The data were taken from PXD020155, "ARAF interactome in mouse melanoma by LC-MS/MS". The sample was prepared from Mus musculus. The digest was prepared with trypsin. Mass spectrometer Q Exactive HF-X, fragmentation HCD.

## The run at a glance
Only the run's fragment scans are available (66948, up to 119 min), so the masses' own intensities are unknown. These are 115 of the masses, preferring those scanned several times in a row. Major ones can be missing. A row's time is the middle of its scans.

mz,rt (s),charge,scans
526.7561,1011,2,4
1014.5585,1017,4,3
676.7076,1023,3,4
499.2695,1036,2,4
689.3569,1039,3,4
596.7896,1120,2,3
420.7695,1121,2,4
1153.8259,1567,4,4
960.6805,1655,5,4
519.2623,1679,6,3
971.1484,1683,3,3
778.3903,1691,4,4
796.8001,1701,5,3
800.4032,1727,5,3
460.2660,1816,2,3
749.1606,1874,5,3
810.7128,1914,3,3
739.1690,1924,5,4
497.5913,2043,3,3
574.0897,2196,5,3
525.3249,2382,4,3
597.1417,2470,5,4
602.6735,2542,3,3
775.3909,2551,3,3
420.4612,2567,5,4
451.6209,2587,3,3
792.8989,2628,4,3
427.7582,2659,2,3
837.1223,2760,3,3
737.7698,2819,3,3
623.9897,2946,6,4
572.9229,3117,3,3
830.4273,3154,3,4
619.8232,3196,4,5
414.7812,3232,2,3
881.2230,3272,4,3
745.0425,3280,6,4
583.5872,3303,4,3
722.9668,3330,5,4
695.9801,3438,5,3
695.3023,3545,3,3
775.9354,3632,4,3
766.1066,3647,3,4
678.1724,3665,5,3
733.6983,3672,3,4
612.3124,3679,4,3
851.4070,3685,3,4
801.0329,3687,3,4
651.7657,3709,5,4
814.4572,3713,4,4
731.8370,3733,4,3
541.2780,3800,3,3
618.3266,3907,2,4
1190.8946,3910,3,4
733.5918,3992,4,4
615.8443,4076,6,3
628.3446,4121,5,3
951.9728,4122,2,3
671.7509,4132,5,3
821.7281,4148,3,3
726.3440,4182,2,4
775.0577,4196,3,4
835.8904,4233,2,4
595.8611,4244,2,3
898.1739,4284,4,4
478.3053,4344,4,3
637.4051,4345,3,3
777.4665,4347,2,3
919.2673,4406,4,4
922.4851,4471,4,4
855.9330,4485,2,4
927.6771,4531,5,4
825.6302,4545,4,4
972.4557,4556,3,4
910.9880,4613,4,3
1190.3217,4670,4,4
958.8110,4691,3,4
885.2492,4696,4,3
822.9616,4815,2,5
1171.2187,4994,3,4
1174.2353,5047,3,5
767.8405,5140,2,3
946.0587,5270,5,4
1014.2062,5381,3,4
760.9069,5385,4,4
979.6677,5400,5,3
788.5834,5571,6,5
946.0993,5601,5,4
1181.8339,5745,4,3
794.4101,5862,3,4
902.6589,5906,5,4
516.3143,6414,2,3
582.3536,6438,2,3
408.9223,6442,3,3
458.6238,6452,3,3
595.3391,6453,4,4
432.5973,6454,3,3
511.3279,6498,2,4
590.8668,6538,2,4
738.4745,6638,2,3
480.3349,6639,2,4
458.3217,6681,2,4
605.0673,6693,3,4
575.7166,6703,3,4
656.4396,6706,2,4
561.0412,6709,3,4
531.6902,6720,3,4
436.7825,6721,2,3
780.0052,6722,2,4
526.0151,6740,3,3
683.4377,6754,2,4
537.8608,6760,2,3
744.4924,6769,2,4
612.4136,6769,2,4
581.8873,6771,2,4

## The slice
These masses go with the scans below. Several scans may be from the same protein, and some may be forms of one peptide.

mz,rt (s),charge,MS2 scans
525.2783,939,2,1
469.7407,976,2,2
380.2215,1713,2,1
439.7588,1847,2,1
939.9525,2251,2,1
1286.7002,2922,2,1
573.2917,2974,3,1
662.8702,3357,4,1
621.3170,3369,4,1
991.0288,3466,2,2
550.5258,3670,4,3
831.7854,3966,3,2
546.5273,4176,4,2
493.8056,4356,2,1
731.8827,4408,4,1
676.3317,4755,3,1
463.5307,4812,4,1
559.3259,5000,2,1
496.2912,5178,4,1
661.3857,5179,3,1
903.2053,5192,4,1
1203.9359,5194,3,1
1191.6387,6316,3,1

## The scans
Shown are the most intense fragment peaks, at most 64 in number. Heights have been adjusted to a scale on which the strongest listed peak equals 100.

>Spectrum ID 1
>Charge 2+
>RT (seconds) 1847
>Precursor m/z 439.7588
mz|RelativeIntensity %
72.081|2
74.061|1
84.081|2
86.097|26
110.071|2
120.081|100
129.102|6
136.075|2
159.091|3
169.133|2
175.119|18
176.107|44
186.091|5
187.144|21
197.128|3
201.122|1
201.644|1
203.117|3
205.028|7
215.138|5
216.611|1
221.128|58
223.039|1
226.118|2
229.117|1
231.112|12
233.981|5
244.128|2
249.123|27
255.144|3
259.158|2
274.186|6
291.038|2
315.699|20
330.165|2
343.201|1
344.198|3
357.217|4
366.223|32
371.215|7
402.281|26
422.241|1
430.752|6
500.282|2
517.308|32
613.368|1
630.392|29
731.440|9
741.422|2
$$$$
Peaks accounted for: 120.081 = imm. F | 221.128 = a2 | 517.308 = y4 | 366.223 = y6++ | 630.392 = y5 | 249.123 = b2 | 86.097 = imm. L/I | 402.281 = y3 | 187.144 = internal TI-CO | 315.699 = y5++ | 175.119 = y1 | 231.112 = b2-H2O | 731.440 = y6 | 430.752 = precursor-H2O++ | 274.186 = y2 | 215.138 = internal TI | 357.217 = y6-H2O++ | 197.128 = internal TI-H2O | 344.198 = b3-H2O | 259.158 = y4++ | 84.081 = imm. K-NH3 | 244.128 = internal DK | 500.282 = y4-NH3 | 72.081 = imm. V | 330.165 = internal TID | 229.117 = internal ID | 74.061 = imm. T | 613.368 = y5-NH3 | 201.122 = internal ID-CO
First choice: FTIDKVR (99%)
From: HECT domain E3 ubiquitin protein ligase 4 (Hectd4, E9Q2E4)

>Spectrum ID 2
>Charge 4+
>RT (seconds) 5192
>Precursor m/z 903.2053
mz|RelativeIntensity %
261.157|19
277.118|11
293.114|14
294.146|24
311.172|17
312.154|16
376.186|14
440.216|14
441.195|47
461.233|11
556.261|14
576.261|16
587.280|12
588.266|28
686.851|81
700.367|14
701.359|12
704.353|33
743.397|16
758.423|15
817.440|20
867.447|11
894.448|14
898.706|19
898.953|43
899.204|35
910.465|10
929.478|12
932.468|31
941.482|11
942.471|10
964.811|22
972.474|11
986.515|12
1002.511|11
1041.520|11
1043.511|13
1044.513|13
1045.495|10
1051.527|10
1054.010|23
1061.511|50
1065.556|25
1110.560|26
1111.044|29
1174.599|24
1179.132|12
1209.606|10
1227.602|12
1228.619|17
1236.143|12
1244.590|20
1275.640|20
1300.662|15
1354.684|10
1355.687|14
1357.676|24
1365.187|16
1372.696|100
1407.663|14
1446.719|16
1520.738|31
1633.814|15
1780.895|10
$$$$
Peaks accounted for: 1372.696 = y12 | 686.851 = y12++ | 1061.511 = y9 | 441.195 = b4-NH3 | 898.953 = precursor-NH3++++ | 899.204 = precursor-NH3++++ iso1 | 704.353 = y6 | 932.468 = y8 | 1111.044 = b19-NH3++ | 588.266 = b5-NH3 | 1110.560 = b19-H2O++ | 1065.556 = y18++ | 1174.599 = y10 | 1054.010 = b18-H2O++ | 964.811 = y25+++ | 817.440 = y7 | 1275.640 = y11 | 898.706 = precursor-H2O++++ | 261.157 = y2 | 311.172 = b3-H2O | 576.261 = y5 | 312.154 = b3-NH3 | 1365.187 = y24++ | 743.397 = y13++ | 1446.719 = y25++ | 1300.662 = y23++ | 758.423 = internal PRDLYL | 700.367 = b6-H2O | 440.216 = b4-H2O | 556.261 = internal PTIED | 293.114 = internal YE | 376.186 = internal VEF | 1355.687 = y12-NH3 | 1044.513 = y9-H2O iso1 | 1043.511 = y9-H2O | 1236.143 = y22++ | 701.359 = b6-NH3 | 1179.132 = y21++ | 587.280 = b5-H2O | 972.474 = b17-H2O++ | 1002.511 = y26+++ | 277.118 = internal EF | 867.447 = y23+++ | 461.233 = y4 | 1354.684 = y12-H2O | 910.465 = y24+++ | 1209.606 = b21-H2O++ | 1051.527 = y27+++
First choice: QTVEFLYEENGGIPRDLYLPTIEDIKDEANK (99%)
From: HECT domain E3 ubiquitin protein ligase 4 (Hectd4, E9Q2E4)

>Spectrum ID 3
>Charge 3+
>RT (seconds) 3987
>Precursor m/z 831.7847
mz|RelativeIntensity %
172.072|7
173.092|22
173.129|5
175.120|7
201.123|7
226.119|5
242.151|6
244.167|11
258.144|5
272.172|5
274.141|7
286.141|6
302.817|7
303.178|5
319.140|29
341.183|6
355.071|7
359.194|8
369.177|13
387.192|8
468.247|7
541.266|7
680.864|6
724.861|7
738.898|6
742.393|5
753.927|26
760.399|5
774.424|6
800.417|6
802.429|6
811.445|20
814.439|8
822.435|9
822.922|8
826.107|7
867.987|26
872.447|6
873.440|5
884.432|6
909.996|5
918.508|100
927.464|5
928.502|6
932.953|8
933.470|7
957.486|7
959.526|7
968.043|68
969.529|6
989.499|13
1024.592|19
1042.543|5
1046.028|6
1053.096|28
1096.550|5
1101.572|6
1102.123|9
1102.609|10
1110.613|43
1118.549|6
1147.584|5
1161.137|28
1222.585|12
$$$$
Peaks accounted for: 918.508 = y15++ | 968.043 = y16++ | 1110.613 = y19++ | 1053.096 = y18++ | 1161.137 = y20++ | 867.987 = y14++ | 753.927 = y12++ | 173.092 = b2 | 811.445 = y13++ | 1024.592 = y17++ | 959.526 = y16-NH3++ | 541.266 = b6-H2O | 201.123 = internal VT | 175.120 = y1 | 826.107 = precursor-NH3+++ | 274.141 = b3 | 242.151 = internal LQ | 774.424 = y20+++ | 286.141 = internal N(deam)GL | 909.996 = y15-NH3++ | 173.129 = internal VT-CO
First choice: TATN(deam)GLVTLDNTNLQIHRELLR (90%)
From: HECT domain E3 ubiquitin protein ligase 4 (Hectd4, E9Q2E4)

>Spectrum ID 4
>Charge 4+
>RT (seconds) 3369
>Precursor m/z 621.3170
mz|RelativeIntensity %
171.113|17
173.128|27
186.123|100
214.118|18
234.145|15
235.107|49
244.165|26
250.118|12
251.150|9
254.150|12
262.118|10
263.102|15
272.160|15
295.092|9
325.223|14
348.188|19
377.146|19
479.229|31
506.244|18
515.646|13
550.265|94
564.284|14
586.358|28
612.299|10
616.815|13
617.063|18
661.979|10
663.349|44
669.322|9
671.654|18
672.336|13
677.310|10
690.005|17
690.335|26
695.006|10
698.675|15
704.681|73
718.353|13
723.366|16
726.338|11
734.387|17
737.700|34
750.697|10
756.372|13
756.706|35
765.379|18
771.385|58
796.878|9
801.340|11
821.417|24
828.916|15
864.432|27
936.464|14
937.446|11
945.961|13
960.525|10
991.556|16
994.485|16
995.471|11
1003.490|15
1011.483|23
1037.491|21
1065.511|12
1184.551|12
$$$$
Peaks accounted for: 704.681 = y21+++ | 771.385 = y23+++ | 737.700 = y22+++ | 586.358 = y6 | 244.165 = y2 | 671.654 = y20+++ | 617.063 = precursor-NH3++++ | 171.113 = b2 | 272.160 = b3 | 616.815 = precursor-H2O++++ | 254.150 = b3-H2O | 726.338 = b14++ | 960.525 = y10
First choice: GLTVVTRSPDSSNVASSTVGTALPK plus a calcium ion in place of two protons (+37.947 Da), site not determined (40%)
From: HECT domain E3 ubiquitin protein ligase 4 (Hectd4, E9Q2E4), if the peptide is right

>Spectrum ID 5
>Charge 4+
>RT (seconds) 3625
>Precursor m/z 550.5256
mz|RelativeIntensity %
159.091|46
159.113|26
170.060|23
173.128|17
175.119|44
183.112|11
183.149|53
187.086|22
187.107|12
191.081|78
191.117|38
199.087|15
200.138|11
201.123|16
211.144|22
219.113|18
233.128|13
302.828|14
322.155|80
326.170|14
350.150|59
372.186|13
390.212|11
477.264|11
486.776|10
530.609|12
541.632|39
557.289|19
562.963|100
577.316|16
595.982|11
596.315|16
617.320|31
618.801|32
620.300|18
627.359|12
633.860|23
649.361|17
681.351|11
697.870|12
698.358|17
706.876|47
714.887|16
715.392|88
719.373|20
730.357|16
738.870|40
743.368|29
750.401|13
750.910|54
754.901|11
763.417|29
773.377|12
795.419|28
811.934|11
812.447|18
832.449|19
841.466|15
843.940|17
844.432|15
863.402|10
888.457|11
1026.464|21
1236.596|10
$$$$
Peaks accounted for: 562.963 = y14+++ | 322.155 = a2 | 350.150 = b2 | 706.876 = y12-CH4SO++ | 159.091 = imm. W | 175.119 = y1 | 738.870 = y12++ | 617.320 = y15+++ | 763.417 = y13-CH4SO++ | 795.419 = y13++ | 843.940 = y14++ | 649.361 = y11-CH4SO++ | 730.357 = y12-NH3++ | 326.170 = internal PID | 530.609 = y13+++ | 477.264 = y3-NH3 | 681.351 = y11++ | 486.776 = y8++
First choice: YWYPIDM(ox)LERPPAGYRR (90%)
From: HECT domain E3 ubiquitin protein ligase 4 (Hectd4, E9Q2E4)

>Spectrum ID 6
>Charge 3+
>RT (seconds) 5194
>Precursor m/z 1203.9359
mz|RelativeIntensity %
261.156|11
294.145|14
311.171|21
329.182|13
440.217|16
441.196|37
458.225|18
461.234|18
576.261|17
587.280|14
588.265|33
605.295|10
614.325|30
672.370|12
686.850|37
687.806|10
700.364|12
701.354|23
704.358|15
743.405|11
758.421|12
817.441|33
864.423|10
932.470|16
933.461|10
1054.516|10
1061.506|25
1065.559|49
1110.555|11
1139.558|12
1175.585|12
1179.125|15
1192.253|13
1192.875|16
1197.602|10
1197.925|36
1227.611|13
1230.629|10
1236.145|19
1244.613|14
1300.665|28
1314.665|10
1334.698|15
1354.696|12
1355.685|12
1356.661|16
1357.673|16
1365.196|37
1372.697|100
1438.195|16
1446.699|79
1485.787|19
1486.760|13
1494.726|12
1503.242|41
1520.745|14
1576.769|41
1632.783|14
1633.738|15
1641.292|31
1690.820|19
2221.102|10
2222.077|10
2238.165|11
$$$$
The same neutral mass as scan 2, at another charge and at about the same time. Recurring here: that scan's y12++, y13++, y18++, y21++, y22++, y23++, y24++ and y25++.
Peaks accounted for: 1372.697 = y12 | 1446.699 = y25++ | 1065.559 = y18++ | 1503.242 = y26++ | 1365.196 = y24++ | 441.196 = b4-NH3 | 686.850 = y12++ | 1197.925 = precursor-H2O+++ | 588.265 = b5-NH3 | 817.441 = y7 | 1300.665 = y23++ | 1061.506 = y9 | 701.354 = b6-NH3 | 311.171 = b3-H2O | 1485.787 = y13 | 1236.145 = y22++ | 461.234 = y4 | 458.225 = b4 | 576.261 = y5 | 1438.195 = y25-NH3++ | 1356.661 = y24-NH3++ | 440.217 = b4-H2O | 932.470 = y8 | 704.358 = y6 | 1179.125 = y21++ | 587.280 = b5-H2O | 1632.783 = y28-NH3++ | 329.182 = b3 | 1494.726 = y26-NH3++ | 1355.685 = y12-NH3 | 758.421 = internal PRDLYL | 700.364 = b6-H2O | 1354.696 = y12-H2O | 743.405 = y13++ | 261.156 = y2 | 1110.555 = b19-H2O++ | 605.295 = b5 | 864.423 = b7-NH3 | 2221.102 = b19-NH3 | 1054.516 = b18-NH3++
First choice: QTVEFLYEENGGIPRDLYLPTIEDIKDEANK (99%)
From: HECT domain E3 ubiquitin protein ligase 4 (Hectd4, E9Q2E4)

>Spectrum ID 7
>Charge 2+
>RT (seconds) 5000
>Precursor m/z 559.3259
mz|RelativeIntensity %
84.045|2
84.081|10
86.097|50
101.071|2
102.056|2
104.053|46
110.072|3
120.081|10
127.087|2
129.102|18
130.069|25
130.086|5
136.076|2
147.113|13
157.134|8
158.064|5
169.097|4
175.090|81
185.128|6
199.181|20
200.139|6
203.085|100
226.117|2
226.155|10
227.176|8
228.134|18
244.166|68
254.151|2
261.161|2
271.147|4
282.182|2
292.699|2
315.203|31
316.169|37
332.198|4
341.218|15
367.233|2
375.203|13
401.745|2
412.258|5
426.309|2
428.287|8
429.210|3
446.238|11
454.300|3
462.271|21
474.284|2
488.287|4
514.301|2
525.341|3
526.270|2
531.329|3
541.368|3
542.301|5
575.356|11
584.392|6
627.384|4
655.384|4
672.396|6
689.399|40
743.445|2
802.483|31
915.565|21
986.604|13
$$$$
Peaks accounted for: 203.085 = b2 | 175.090 = a2 | 244.166 = y2 | 86.097 = imm. L/I | 104.053 = imm. M | 689.399 = y6 | 316.169 = b3 | 315.203 = y3 | 802.483 = y7 | 915.565 = y8 | 462.271 = y4 | 199.181 = internal LL-CO | 129.102 = y1-H2O | 228.134 = internal LN | 341.218 = internal LLN | 375.203 = internal NIF | 986.604 = y9 | 147.113 = y1 | 446.238 = internal NIFA | 575.356 = y5 | 120.081 = imm. F | 226.155 = y2-H2O | 84.081 = imm. K-NH3 | 157.134 = internal AL-CO | 227.176 = internal LL | 185.128 = internal AL | 200.139 = internal LN-CO | 130.086 = y1-NH3 | 412.258 = internal ALLN | 169.097 = internal AP | 332.198 = internal IFA | 488.287 = internal LNIF | 454.300 = internal LLNI | 261.161 = internal IF | 526.270 = b5-NH3 | 401.745 = y7++
First choice: MALLNIFAPK (99%)
From: HECT domain E3 ubiquitin protein ligase 4 (Hectd4, E9Q2E4)

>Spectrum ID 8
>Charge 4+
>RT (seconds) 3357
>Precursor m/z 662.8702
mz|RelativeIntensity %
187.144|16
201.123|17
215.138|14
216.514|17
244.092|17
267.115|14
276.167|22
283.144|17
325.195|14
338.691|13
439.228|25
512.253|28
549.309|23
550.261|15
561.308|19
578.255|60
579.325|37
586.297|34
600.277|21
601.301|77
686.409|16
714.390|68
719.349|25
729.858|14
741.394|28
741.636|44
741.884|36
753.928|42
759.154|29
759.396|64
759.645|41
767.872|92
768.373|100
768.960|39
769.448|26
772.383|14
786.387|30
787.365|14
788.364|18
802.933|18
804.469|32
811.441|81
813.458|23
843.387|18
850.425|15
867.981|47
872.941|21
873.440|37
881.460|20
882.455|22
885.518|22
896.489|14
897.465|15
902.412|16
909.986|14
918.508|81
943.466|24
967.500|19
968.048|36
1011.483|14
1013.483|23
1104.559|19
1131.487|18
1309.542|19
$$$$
Compared with scan 3, this peptide measures about 155.12 Da heavier. Recurring here: that scan's y12++, y13++, y14++, y15++ and y16++.
Peaks accounted for: 918.508 = y15++ | 811.441 = y13++ | 601.301 = b6 | 714.390 = b7 | 867.981 = y14++ | 753.928 = y12++ | 968.048 = y16++ | 813.458 = b8 | 802.933 = y13-NH3++ | 896.489 = b9-H2O | 909.986 = y15-NH3++
First choice: RTATNGLVTLDNTNLQIHRELLR (90%)
From: HECT domain E3 ubiquitin protein ligase 4 (Hectd4, E9Q2E4)

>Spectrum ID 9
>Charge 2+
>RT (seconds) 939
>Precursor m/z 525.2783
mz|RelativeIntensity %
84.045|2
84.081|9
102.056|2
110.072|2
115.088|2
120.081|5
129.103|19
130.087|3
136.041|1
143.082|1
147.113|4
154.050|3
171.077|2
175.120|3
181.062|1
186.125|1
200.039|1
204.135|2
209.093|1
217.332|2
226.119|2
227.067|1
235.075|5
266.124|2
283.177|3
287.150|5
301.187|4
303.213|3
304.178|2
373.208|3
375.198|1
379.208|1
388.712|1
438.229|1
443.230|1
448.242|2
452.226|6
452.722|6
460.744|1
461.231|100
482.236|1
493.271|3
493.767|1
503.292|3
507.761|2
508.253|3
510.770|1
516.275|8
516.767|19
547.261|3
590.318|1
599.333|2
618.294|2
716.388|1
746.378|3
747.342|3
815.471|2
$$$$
Peaks accounted for: 516.767 = precursor-NH3++ | 129.103 = y1-H2O | 84.081 = imm. K-NH3 | 516.275 = precursor-H2O++ | 452.226 = b7++ | 120.081 = imm. F | 287.150 = b2-NH3 | 147.113 = y1 | 503.292 = y4 | 303.213 = y2 | 747.342 = b6 | 130.087 = y1-NH3 | 547.261 = b4 | 746.378 = y6 | 618.294 = b5 | 102.056 = imm. E | 84.045 = imm. E-H2O | 304.178 = b2 | 443.230 = y7-NH3++
First choice: FRNEAERK (99%)
From: HECT domain E3 ubiquitin protein ligase 4 (Hectd4, E9Q2E4)

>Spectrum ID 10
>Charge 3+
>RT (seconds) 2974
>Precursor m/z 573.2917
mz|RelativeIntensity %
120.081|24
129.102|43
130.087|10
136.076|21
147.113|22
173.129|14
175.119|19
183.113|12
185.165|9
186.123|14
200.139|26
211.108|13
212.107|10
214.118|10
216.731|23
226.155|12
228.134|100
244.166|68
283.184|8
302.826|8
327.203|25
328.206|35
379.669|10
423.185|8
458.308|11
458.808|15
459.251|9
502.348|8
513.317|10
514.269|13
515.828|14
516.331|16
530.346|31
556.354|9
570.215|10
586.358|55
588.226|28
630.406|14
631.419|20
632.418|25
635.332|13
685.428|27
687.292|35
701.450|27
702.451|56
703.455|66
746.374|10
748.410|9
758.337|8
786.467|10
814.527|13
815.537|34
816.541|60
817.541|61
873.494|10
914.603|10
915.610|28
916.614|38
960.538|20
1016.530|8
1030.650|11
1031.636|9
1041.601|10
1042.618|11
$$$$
Peaks accounted for: 244.166 = y2 | 586.358 = y6 | 129.102 = y1-H2O | 687.292 = b7 | 588.226 = b6 | 685.428 = y7 | 147.113 = y1 | 960.538 = y10 | 226.155 = y2-H2O | 130.087 = y1-NH3 | 873.494 = y9 | 786.467 = y8 | 570.215 = b6-H2O | 758.337 = b8
First choice: SPDSSNVASSTVGTALPK (99%)
From: HECT domain E3 ubiquitin protein ligase 4 (Hectd4, E9Q2E4)

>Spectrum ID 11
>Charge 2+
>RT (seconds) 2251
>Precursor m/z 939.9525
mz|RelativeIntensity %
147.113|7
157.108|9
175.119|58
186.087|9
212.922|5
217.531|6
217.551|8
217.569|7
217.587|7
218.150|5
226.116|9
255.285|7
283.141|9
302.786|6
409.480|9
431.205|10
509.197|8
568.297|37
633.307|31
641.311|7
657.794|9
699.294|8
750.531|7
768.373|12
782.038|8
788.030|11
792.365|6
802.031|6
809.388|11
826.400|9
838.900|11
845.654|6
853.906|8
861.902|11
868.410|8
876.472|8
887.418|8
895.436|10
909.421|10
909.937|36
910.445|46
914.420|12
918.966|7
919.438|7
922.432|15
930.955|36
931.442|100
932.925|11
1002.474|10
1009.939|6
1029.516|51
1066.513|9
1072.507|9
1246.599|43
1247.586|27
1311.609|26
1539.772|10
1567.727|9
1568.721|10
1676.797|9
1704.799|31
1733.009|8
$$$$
Peaks accounted for: 931.442 = y8 | 175.119 = y1 | 1246.599 = y11 | 568.297 = y5 | 930.955 = precursor-H2O++ | 1704.799 = b16 | 633.307 = b6 | 1311.609 = b12 | 768.373 = y7 | 914.420 = y8-NH3 | 838.900 = y15-NH3++ | 1568.721 = b15 iso1 | 1002.474 = y9 | 895.436 = y16-H2O++ | 186.087 = b2 | 1676.797 = y15-NH3 | 157.108 = y1-H2O | 1567.727 = b15
First choice: ANFGSRPFAYAEGQAHR (99%)
From: HECT domain E3 ubiquitin protein ligase 4 (Hectd4, E9Q2E4)

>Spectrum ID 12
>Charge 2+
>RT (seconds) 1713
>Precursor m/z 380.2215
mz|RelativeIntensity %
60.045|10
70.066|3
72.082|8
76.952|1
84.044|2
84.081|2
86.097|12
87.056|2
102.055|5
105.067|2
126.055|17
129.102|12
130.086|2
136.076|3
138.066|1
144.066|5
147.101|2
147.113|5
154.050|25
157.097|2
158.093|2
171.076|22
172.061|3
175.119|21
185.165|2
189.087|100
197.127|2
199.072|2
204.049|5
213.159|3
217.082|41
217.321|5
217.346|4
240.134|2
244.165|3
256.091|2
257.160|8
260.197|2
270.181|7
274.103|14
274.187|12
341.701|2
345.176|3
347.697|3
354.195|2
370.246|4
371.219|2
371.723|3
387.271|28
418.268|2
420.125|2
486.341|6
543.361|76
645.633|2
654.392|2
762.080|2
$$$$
Peaks accounted for: 189.087 = a2 | 543.361 = y5 | 217.082 = b2 | 387.271 = y3 | 175.119 = y1 | 274.103 = b3 | 129.102 = internal GV-CO | 274.187 = y2 | 86.097 = imm. L/I | 60.045 = a1 | 72.082 = imm. V | 257.160 = y2-NH3 | 270.181 = internal GVL | 486.341 = y4 | 102.055 = imm. E | 370.246 = y3-NH3 | 213.159 = internal VL | 185.165 = internal VL-CO | 371.219 = precursor-H2O++ | 256.091 = b3-H2O | 157.097 = internal GV | 84.044 = imm. E-H2O | 199.072 = b2-H2O | 158.093 = y1-NH3 | 654.392 = y6-H2O
First choice: SEGVLVR (95%)
From: HECT domain E3 ubiquitin protein ligase 4 (Hectd4, E9Q2E4)

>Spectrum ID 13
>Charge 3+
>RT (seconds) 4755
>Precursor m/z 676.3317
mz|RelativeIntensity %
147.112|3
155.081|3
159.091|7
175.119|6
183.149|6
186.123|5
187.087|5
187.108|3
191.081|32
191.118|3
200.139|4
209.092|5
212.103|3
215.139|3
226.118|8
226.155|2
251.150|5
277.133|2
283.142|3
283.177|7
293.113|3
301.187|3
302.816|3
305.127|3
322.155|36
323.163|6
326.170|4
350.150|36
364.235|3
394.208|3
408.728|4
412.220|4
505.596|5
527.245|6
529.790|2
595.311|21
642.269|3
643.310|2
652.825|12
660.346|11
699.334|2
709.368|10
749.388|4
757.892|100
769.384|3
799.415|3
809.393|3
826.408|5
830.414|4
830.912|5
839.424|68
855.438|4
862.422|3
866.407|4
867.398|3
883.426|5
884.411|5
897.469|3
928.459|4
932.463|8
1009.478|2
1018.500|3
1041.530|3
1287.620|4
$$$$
Against scan 5, this peptide measures about 172.10 Da lighter. Recurring here: scan 5's b2 and y1. Moved by the same mass, divided by the ion's charge: that scan's y11++ to 595.311 (y10++ here), y12++ to 652.825 (y11++ here), y13++ to 709.368 (y12++ here), y14++ to 757.892 (y13++ here), y14+++ to 505.596 (y13+++ here).
Peaks accounted for: 757.892 = y13++ | 839.424 = y14++ | 322.155 = a2 | 350.150 = b2 | 595.311 = y10++ | 652.825 = y11++ | 660.346 = y6 | 709.368 = y12++ | 226.118 = internal PAG | 932.463 = y15++ | 159.091 = imm. W | 175.119 = y1 | 830.912 = y14-NH3++ | 505.596 = y13+++ | 326.170 = internal PID | 1287.620 = y11-NH3 | 830.414 = y14-H2O++ | 408.728 = y7++ | 928.459 = y8-NH3 | 799.415 = y7-NH3 | 699.334 = internal PIDMLE | 529.790 = y9++
First choice: YWYPIDMLERPPAGYR (99%)
From: HECT domain E3 ubiquitin protein ligase 4 (Hectd4, E9Q2E4)

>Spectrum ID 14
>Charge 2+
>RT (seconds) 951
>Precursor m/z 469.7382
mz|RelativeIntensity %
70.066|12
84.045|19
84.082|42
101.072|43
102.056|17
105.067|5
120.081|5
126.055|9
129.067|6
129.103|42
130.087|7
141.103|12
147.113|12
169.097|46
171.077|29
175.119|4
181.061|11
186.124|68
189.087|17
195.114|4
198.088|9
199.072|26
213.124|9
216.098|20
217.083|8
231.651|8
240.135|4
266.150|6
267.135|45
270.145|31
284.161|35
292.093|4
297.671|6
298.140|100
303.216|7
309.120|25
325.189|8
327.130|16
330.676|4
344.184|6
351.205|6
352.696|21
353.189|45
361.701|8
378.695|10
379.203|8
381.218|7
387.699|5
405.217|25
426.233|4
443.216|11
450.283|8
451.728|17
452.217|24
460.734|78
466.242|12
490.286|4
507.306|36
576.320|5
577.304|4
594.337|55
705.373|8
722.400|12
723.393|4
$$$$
Peaks accounted for: 460.734 = precursor-H2O++ | 594.337 = y5 | 353.189 = y6-NH3++ | 101.072 = imm. Q | 129.103 = y1-H2O | 84.082 = imm. K-NH3 | 507.306 = y4 | 199.072 = b2-H2O | 405.217 = y7++ | 352.696 = y6-H2O++ | 84.045 = imm. E-H2O | 189.087 = a2 | 102.056 = a1 | 327.130 = b3-H2O | 722.400 = y6 | 147.113 = y1 | 361.701 = y6++ | 217.083 = b2 | 450.283 = y3 | 705.373 = y6-NH3 | 130.087 = y1-NH3 | 303.216 = y2 | 297.671 = y5++ | 576.320 = y5-H2O | 120.081 = imm. F | 577.304 = y5-NH3 | 490.286 = y4-NH3
First choice: ESQSGFRK (99%)
From: HECT domain E3 ubiquitin protein ligase 4 (Hectd4, E9Q2E4)

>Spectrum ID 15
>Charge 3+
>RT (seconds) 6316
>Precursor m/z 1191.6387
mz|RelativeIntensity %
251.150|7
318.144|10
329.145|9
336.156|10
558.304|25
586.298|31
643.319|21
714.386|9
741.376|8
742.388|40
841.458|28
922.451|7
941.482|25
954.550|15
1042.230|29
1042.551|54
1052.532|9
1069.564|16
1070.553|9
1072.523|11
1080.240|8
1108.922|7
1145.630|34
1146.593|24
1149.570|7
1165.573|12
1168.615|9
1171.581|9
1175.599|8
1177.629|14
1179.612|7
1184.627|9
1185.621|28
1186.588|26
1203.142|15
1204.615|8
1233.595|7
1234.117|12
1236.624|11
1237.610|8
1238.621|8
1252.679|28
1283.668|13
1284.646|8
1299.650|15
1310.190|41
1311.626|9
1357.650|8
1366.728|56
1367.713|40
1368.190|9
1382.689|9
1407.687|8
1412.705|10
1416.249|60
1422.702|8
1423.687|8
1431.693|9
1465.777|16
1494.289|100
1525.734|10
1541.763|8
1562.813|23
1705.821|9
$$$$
Peaks accounted for: 1494.289 = y27++ | 1416.249 = y25++ | 1366.728 = y24++ | 1310.190 = y23++ | 742.388 = b7 | 1145.630 = y20++ | 586.298 = b5 | 841.458 = b8 | 1252.679 = y22++ | 1185.621 = precursor-H2O+++ | 558.304 = a5 | 1562.813 = y28++ | 643.319 = b6 | 1465.777 = y26++ | 1069.564 = b10 | 954.550 = b9 | 1203.142 = y21++ | 1283.668 = b12 | 318.144 = b3-H2O | 336.156 = b3 | 1168.615 = b11 | 251.150 = internal LH
First choice: TFSLHGVVLDVDSVNELVQVETYLRSEGVLVR (90%)
From: HECT domain E3 ubiquitin protein ligase 4 (Hectd4, E9Q2E4)

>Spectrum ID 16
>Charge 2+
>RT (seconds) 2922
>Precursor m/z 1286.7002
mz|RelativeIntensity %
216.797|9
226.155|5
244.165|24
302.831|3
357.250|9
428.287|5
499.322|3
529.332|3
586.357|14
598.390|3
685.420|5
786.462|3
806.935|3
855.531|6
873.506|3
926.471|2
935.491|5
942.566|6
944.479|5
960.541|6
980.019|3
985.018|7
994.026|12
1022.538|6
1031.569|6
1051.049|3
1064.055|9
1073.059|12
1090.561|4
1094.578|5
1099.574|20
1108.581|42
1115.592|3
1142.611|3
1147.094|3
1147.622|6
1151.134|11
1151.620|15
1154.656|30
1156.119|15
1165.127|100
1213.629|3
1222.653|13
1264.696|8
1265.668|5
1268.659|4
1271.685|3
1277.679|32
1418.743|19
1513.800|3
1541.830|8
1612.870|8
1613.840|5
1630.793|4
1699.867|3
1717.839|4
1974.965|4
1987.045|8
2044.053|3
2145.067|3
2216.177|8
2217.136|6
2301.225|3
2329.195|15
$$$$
Relative to scan 10, this peptide measures about 854.53 Da heavier. The peaks in common include scan 10's y2, y6, y7, y8, y9 and y10. Shifted by that mass: scan 10's b7 to 1541.830 (b15 here), b8 to 1612.870 (b16 here).
Peaks accounted for: 1165.127 = b24++ | 1108.581 = b23++ | 1277.679 = precursor-H2O++ | 1154.656 = b11 | 244.165 = y2 | 1099.574 = b23-H2O++ | 1418.743 = y15 | 2329.195 = b24 | 1156.119 = b24-H2O++ | 586.357 = y6 | 1222.653 = y25++ | 994.026 = b20++ | 1073.059 = b22++ | 1064.055 = b22-H2O++ | 357.250 = y3 | 1987.045 = b20 | 1612.870 = b16 | 2216.177 = b23 | 1541.830 = b15 | 985.018 = b20-H2O++ | 855.531 = b8 | 1031.569 = y11 | 1022.538 = b21++ | 942.566 = b9 | 960.541 = y10 | 935.491 = b19-H2O++ | 226.155 = y2-H2O | 685.420 = y7 | 944.479 = b19++ | 428.287 = y4 | 1717.839 = y18 | 1213.629 = b25++ | 529.332 = y5 | 873.506 = y9 | 806.935 = b16++ | 598.390 = b6 | 2044.053 = b21 | 786.462 = y8 | 2301.225 = a24 | 1699.867 = b17 | 499.322 = b5
First choice: KGLTVVTRSPDSSNVASSTVGTALPK (99%)
From: HECT domain E3 ubiquitin protein ligase 4 (Hectd4, E9Q2E4)

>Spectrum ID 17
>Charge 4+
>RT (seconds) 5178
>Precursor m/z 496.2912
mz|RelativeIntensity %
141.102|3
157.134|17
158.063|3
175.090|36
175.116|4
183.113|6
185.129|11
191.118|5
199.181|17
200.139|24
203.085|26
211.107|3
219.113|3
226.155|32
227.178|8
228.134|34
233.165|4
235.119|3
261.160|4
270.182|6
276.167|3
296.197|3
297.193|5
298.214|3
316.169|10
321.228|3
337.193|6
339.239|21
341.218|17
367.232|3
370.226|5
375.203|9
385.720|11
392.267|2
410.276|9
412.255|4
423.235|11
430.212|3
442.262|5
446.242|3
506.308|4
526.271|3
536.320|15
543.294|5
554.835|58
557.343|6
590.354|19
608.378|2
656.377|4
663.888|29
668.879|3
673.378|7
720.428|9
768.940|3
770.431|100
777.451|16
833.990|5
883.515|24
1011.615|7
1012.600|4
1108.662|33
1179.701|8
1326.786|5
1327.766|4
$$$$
Against scan 7, this peptide measures about 864.50 Da heavier. The peaks in common include scan 7's b2 and b3. Moved by the same mass, divided by the ion's charge: that scan's y1 to 1011.615 (y8 here), y2 to 1108.662 (y9 here), y3 to 1179.701 (y10 here), y7++ to 833.990 (y14++ here).
Peaks accounted for: 770.431 = y6 | 554.835 = y9++ | 175.090 = a2 | 228.134 = internal LN | 1108.662 = y9 | 226.155 = internal PK | 663.888 = y11++ | 203.085 = b2 | 200.139 = internal LN-CO | 883.515 = y7 | 339.239 = internal PKL | 590.354 = y10++ | 199.181 = internal LL-CO | 157.134 = internal AL-CO | 341.218 = internal LLN | 777.451 = y13++ | 536.320 = y4 | 185.129 = internal AL | 423.235 = y3 | 385.720 = y6++ | 316.169 = b3 | 720.428 = y12++ | 410.276 = internal APKL | 375.203 = internal NIF | 227.178 = internal LL | 1179.701 = y10 | 1011.615 = y8 | 673.378 = y5 | 337.193 = y5++ | 543.294 = b5 | 370.226 = y9+++ | 833.990 = y14++ | 297.193 = internal APK | 442.262 = y7++ | 191.118 = internal FA-CO | 412.255 = internal ALLN | 506.308 = y8++ | 656.377 = b6 | 261.160 = internal IF | 175.116 = y1 | 233.165 = internal IF-CO | 526.271 = b5-NH3 | 298.214 = internal ALL | 219.113 = internal FA | 235.119 = internal PH | 276.167 = y2 | 446.242 = internal NIFA | 768.940 = y13-NH3++
First choice: MALLNIFAPKLPHLFTR (99%)
From: HECT domain E3 ubiquitin protein ligase 4 (Hectd4, E9Q2E4)

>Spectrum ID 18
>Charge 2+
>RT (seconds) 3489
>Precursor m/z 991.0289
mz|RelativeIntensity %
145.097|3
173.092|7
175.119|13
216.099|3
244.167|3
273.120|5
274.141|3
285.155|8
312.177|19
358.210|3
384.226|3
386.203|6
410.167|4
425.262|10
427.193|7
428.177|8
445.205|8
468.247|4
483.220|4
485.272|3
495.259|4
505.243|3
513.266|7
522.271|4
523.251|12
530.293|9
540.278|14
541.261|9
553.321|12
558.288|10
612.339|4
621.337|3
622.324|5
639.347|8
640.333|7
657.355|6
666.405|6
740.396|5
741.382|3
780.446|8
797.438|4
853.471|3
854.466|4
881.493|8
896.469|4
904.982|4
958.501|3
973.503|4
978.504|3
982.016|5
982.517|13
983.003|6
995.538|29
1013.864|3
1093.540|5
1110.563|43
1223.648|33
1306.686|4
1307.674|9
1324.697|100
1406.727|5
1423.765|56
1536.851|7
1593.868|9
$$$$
Relative to scan 3, this peptide measures about 512.29 Da lighter. The peaks in common include that scan's b2, b3 and y1. Shifted by that mass, divided by the ion's charge: that scan's y19++ to 854.466 (y15++ here), y20++ to 904.982 (y16++ here).
Peaks accounted for: 1324.697 = y11 | 1423.765 = y12 | 1110.563 = y9 | 1223.648 = y10 | 995.538 = y8 | 312.177 = y2 | 540.278 = b6-H2O | 982.517 = precursor-NH3++ | 175.119 = y1 | 553.321 = y4 | 425.262 = y3 | 558.288 = b6 | 530.293 = a6 | 541.261 = b6-NH3 | 1307.674 = y11-NH3 | 1593.868 = y14 | 428.177 = b5-NH3 | 639.347 = b7-H2O | 780.446 = y6 | 445.205 = b5 | 285.155 = internal NGL | 881.493 = y7 | 1536.851 = y13 | 173.092 = b2 | 640.333 = b7-NH3 | 427.193 = b5-H2O | 657.355 = b7 | 386.203 = internal TNGL | 666.405 = y5 | 273.120 = internal TNG | 1093.540 = y9-NH3 | 1406.727 = y12-NH3 | 982.016 = precursor-H2O++ | 740.396 = b8-H2O | 797.438 = y14++ | 1306.686 = y11-H2O | 904.982 = y16++ | 896.469 = y16-NH3++ | 854.466 = y15++ | 145.097 = a2 | 274.141 = b3 | 384.226 = internal NGLV | 978.504 = y8-NH3 | 216.099 = internal TN | 741.382 = b8-NH3 | 853.471 = b9-H2O
First choice: TATNGLVTLDNTNLQIHR (99%)
From: HECT domain E3 ubiquitin protein ligase 4 (Hectd4, E9Q2E4)

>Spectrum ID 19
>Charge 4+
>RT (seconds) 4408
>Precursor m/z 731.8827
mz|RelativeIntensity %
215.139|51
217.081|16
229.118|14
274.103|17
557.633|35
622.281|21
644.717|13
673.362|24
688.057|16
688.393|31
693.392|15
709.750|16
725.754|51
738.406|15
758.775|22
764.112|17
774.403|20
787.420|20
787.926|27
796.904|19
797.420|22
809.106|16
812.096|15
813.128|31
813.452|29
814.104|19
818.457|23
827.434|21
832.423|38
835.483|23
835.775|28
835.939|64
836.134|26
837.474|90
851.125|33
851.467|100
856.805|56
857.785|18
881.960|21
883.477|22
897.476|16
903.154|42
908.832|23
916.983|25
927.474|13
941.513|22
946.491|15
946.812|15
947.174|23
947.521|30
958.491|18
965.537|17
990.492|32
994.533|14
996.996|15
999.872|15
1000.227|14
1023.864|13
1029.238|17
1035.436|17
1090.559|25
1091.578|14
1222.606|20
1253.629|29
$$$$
Peaks accounted for: 851.467 = y20+++ iso1 | 835.939 = y14++ | 903.154 = y22+++ | 557.633 = y14+++ | 851.125 = y20+++ | 1253.629 = b10 | 787.926 = y13++ iso1 | 1090.559 = b9 | 673.362 = y11++ | 827.434 = y14-NH3++ | 787.420 = y13++ | 274.103 = b3 | 217.081 = b2
First choice: SEGVLVRYWYPIDMLERPPAGYRR selected as M+1 (90%)
From: HECT domain E3 ubiquitin protein ligase 4 (Hectd4, E9Q2E4)

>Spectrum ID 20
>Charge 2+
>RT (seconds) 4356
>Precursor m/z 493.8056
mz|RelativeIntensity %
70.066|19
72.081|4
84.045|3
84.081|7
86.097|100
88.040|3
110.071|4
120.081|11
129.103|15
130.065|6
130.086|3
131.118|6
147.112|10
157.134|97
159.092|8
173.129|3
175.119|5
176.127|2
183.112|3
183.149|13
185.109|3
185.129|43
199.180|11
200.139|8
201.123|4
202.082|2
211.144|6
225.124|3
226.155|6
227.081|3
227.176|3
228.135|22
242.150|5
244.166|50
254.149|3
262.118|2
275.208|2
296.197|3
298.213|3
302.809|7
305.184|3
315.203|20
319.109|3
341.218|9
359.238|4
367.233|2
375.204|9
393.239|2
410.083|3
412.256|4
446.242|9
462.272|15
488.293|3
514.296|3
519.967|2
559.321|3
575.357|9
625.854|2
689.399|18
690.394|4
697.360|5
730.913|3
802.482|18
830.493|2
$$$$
Against scan 7, the neutral mass is about 131.04 Da lighter. Recurring here: scan 7's y1, y2, y3, y4, y5, y6 and y7. Moved by the same mass: that scan's b3 to 185.129 (b2 here).
Peaks accounted for: 86.097 = imm. L/I | 157.134 = a2 | 244.166 = y2 | 185.129 = b2 | 228.135 = internal LN | 315.203 = y3 | 70.066 = imm. P | 802.482 = y7 | 689.399 = y6 | 129.103 = y1-H2O | 462.272 = y4 | 199.180 = internal LL-CO | 120.081 = imm. F | 147.112 = y1 | 446.242 = internal NIFA | 575.357 = y5 | 341.218 = internal LLN | 375.204 = internal NIF | 200.139 = internal LN-CO | 84.081 = imm. K-NH3 | 226.155 = y2-H2O | 412.256 = b4 | 227.176 = internal LL | 130.086 = y1-NH3 | 298.213 = b3
First choice: ALLNIFAPK (99%)
From: HECT domain E3 ubiquitin protein ligase 4 (Hectd4, E9Q2E4)

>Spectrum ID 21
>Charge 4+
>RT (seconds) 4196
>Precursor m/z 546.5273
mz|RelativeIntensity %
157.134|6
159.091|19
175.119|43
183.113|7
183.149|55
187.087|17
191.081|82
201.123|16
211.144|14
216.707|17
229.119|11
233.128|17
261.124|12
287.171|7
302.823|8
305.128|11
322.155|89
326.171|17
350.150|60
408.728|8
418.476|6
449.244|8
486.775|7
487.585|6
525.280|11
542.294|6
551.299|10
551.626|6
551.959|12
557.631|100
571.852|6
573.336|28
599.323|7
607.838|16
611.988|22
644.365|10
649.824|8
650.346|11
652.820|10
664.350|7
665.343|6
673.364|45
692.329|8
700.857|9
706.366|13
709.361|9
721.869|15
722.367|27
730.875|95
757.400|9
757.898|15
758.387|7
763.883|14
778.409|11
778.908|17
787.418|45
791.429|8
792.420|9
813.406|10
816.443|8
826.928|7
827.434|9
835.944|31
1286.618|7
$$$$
Against scan 5, this peptide measures about 15.99 Da lighter. Recurring here: that scan's b2, y1 and y8++. Shifted by that mass, divided by the ion's charge: that scan's y11++ to 673.364, y12++ to 730.875, y13++ to 787.418, y13+++ to 525.280, y14++ to 835.944.
Peaks accounted for: 557.631 = y14+++ | 730.875 = y12++ | 322.155 = a2 | 350.150 = b2 | 183.149 = internal PI-CO | 787.418 = y13++ | 673.364 = y11++ | 175.119 = y1 | 835.944 = y14++ | 722.367 = y12-NH3++ | 611.988 = y15+++ | 159.091 = imm. W | 326.171 = internal PID | 778.908 = y13-NH3++ | 233.128 = internal YP-CO | 607.838 = y10++ | 201.123 = internal ID-CO | 721.869 = y12-H2O++ | 211.144 = internal PI | 261.124 = internal YP | 229.119 = internal ID | 778.409 = y13-H2O++ | 525.280 = y13+++ | 827.434 = y14-NH3++ | 816.443 = y7 | 449.244 = y11+++ | 408.728 = y7++ | 486.775 = y8++ | 664.350 = y11-H2O++ | 599.323 = y10-NH3++ | 542.294 = y9-H2O++ | 418.476 = y14++++ | 487.585 = y12+++
First choice: YWYPIDMLERPPAGYRR (99%)
From: HECT domain E3 ubiquitin protein ligase 4 (Hectd4, E9Q2E4)

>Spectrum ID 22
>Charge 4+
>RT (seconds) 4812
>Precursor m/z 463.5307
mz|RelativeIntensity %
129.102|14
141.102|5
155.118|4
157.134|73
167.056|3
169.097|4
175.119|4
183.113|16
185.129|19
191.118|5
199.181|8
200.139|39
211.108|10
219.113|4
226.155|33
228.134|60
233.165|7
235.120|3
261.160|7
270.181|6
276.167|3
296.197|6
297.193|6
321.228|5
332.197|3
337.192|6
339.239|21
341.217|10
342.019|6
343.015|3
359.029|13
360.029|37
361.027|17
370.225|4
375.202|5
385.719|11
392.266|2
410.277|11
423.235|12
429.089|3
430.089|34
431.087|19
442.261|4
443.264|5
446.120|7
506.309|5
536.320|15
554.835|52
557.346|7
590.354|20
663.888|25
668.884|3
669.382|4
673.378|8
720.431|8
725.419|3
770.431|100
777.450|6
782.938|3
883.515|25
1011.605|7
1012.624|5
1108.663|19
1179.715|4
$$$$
Compared with scan 17, this peptide measures about 131.04 Da lighter. The peaks in common include that scan's y8++, y9, y9++, y9+++, y10++, y11++, y12++ and y13++. Moved by the same mass: that scan's b3 to 185.129 (b2 here).
Peaks accounted for: 770.431 = y6 | 157.134 = a2 | 228.134 = internal LN | 554.835 = y9++ | 200.139 = internal LN-CO | 226.155 = internal PK | 663.888 = y11++ | 883.515 = y7 | 339.239 = internal PKL | 590.354 = y10++ | 185.129 = b2 | 1108.663 = y9 | 536.320 = y4 | 423.235 = y3 | 385.719 = y6++ | 410.277 = internal APKL | 341.217 = internal LLN | 720.431 = y12++ | 673.378 = y5 | 233.165 = internal IF-CO | 1011.605 = y8 | 261.160 = internal IF | 777.450 = y13++ | 297.193 = internal APK | 337.192 = y5++ | 506.309 = y8++ | 141.102 = internal AP-CO | 375.202 = internal NIF | 191.118 = internal FA-CO | 442.261 = y7++ | 219.113 = internal FA | 370.225 = y9+++ | 175.119 = y1 | 169.097 = internal AP | 276.167 = y2 | 235.120 = internal PH | 332.197 = internal IFA
First choice: ALLNIFAPKLPHLFTR (99%)
From: HECT domain E3 ubiquitin protein ligase 4 (Hectd4, E9Q2E4)

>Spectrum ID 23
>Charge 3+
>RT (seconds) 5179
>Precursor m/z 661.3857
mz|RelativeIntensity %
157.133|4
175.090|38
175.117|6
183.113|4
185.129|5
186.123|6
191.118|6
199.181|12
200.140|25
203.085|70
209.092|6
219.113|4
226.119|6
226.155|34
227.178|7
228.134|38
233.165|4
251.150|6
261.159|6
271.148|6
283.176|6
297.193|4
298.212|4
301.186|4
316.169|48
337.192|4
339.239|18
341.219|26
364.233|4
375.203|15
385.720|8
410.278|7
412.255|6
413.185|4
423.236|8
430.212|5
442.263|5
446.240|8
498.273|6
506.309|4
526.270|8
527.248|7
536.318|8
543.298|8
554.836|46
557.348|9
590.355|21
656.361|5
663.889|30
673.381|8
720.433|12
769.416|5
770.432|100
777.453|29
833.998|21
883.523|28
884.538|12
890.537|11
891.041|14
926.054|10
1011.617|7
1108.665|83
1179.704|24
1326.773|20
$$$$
The same neutral mass as scan 17, at another charge and at about the same time. Shared peaks include that scan's y9, y9++, y10, y10++, y11++, y12++, y13++ and y14++.
Peaks accounted for: 770.432 = y6 | 1108.665 = y9 | 203.085 = b2 | 316.169 = b3 | 554.836 = y9++ | 175.090 = a2 | 228.134 = internal LN | 226.155 = internal PK | 663.889 = y11++ | 777.453 = y13++ | 883.523 = y7 | 341.219 = internal LLN | 200.140 = internal LN-CO | 1179.704 = y10 | 833.998 = y14++ | 590.355 = y10++ | 1326.773 = y11 | 339.239 = internal PKL | 375.203 = internal NIF | 891.041 = y15++ iso1 | 720.433 = y12++ | 890.537 = y15++ | 926.054 = y16++ | 536.318 = y4 | 423.236 = y3 | 385.720 = y6++ | 446.240 = internal NIFA | 543.298 = b5 | 526.270 = b5-NH3 | 673.381 = y5 | 1011.617 = y8 | 410.278 = internal APKL | 175.117 = y1 | 191.118 = internal FA-CO | 412.255 = internal ALLN | 261.159 = internal IF | 251.150 = internal HL | 442.263 = y7++ | 185.129 = internal AL | 298.212 = internal ALL | 506.309 = y8++ | 157.133 = internal AL-CO | 219.113 = internal FA | 297.193 = internal APK | 337.192 = y5++ | 233.165 = internal IF-CO
First choice: MALLNIFAPKLPHLFTR (99%)
From: HECT domain E3 ubiquitin protein ligase 4 (Hectd4, E9Q2E4)

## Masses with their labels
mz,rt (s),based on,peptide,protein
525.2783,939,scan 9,FRNEAERK,Hectd4
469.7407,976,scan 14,ESQSGFRK,Hectd4
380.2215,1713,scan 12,SEGVLVR,Hectd4
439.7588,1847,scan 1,FTIDKVR,Hectd4
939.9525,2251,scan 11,ANFGSRPFAYAEGQAHR,Hectd4
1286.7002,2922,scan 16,KGLTVVTRSPDSSNVASSTVGTALPK,Hectd4
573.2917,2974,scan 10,SPDSSNVASSTVGTALPK,Hectd4
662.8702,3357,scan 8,RTATNGLVTLDNTNLQIHRELLR,Hectd4
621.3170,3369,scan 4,GLTVVTRSPDSSNVASSTVGTALPK with a calcium ion in place of two protons (+37.947 Da) (unlocalised) (only a guess),"Hectd4, if the peptide is right"
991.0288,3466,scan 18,TATNGLVTLDNTNLQIHR,Hectd4
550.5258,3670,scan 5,YWYPIDM(ox)LERPPAGYRR,Hectd4
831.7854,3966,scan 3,TATN(deam)GLVTLDNTNLQIHRELLR,Hectd4
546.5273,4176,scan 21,YWYPIDMLERPPAGYRR,Hectd4
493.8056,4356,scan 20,ALLNIFAPK,Hectd4
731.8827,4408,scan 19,SEGVLVRYWYPIDMLERPPAGYRR selected as M+1,Hectd4
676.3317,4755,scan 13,YWYPIDMLERPPAGYR,Hectd4
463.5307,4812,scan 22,ALLNIFAPKLPHLFTR,Hectd4
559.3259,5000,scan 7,MALLNIFAPK,Hectd4
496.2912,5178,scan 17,MALLNIFAPKLPHLFTR,Hectd4
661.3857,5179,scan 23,MALLNIFAPKLPHLFTR,Hectd4
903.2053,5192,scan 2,QTVEFLYEENGGIPRDLYLPTIEDIKDEANK,Hectd4
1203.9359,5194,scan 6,QTVEFLYEENGGIPRDLYLPTIEDIKDEANK,Hectd4
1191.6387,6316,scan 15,TFSLHGVVLDVDSVNELVQVETYLRSEGVLVR,Hectd4

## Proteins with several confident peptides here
- Scans 1, 2, 3, 5, 6, 7, 8, 9, 10, 11, 12, 13, 14, 15, 16, 17, 18, 19, 20, 21, 22 and 23: 19 peptides of HECT domain E3 ubiquitin protein ligase 4 (Hectd4, E9Q2E4). These scans cover residues 2550-2566, 2692-2699, 2719-2782, 2791-2861, 2873-2889 and 3022-3029 of its 4418 residues. Scan 4 may belong here too.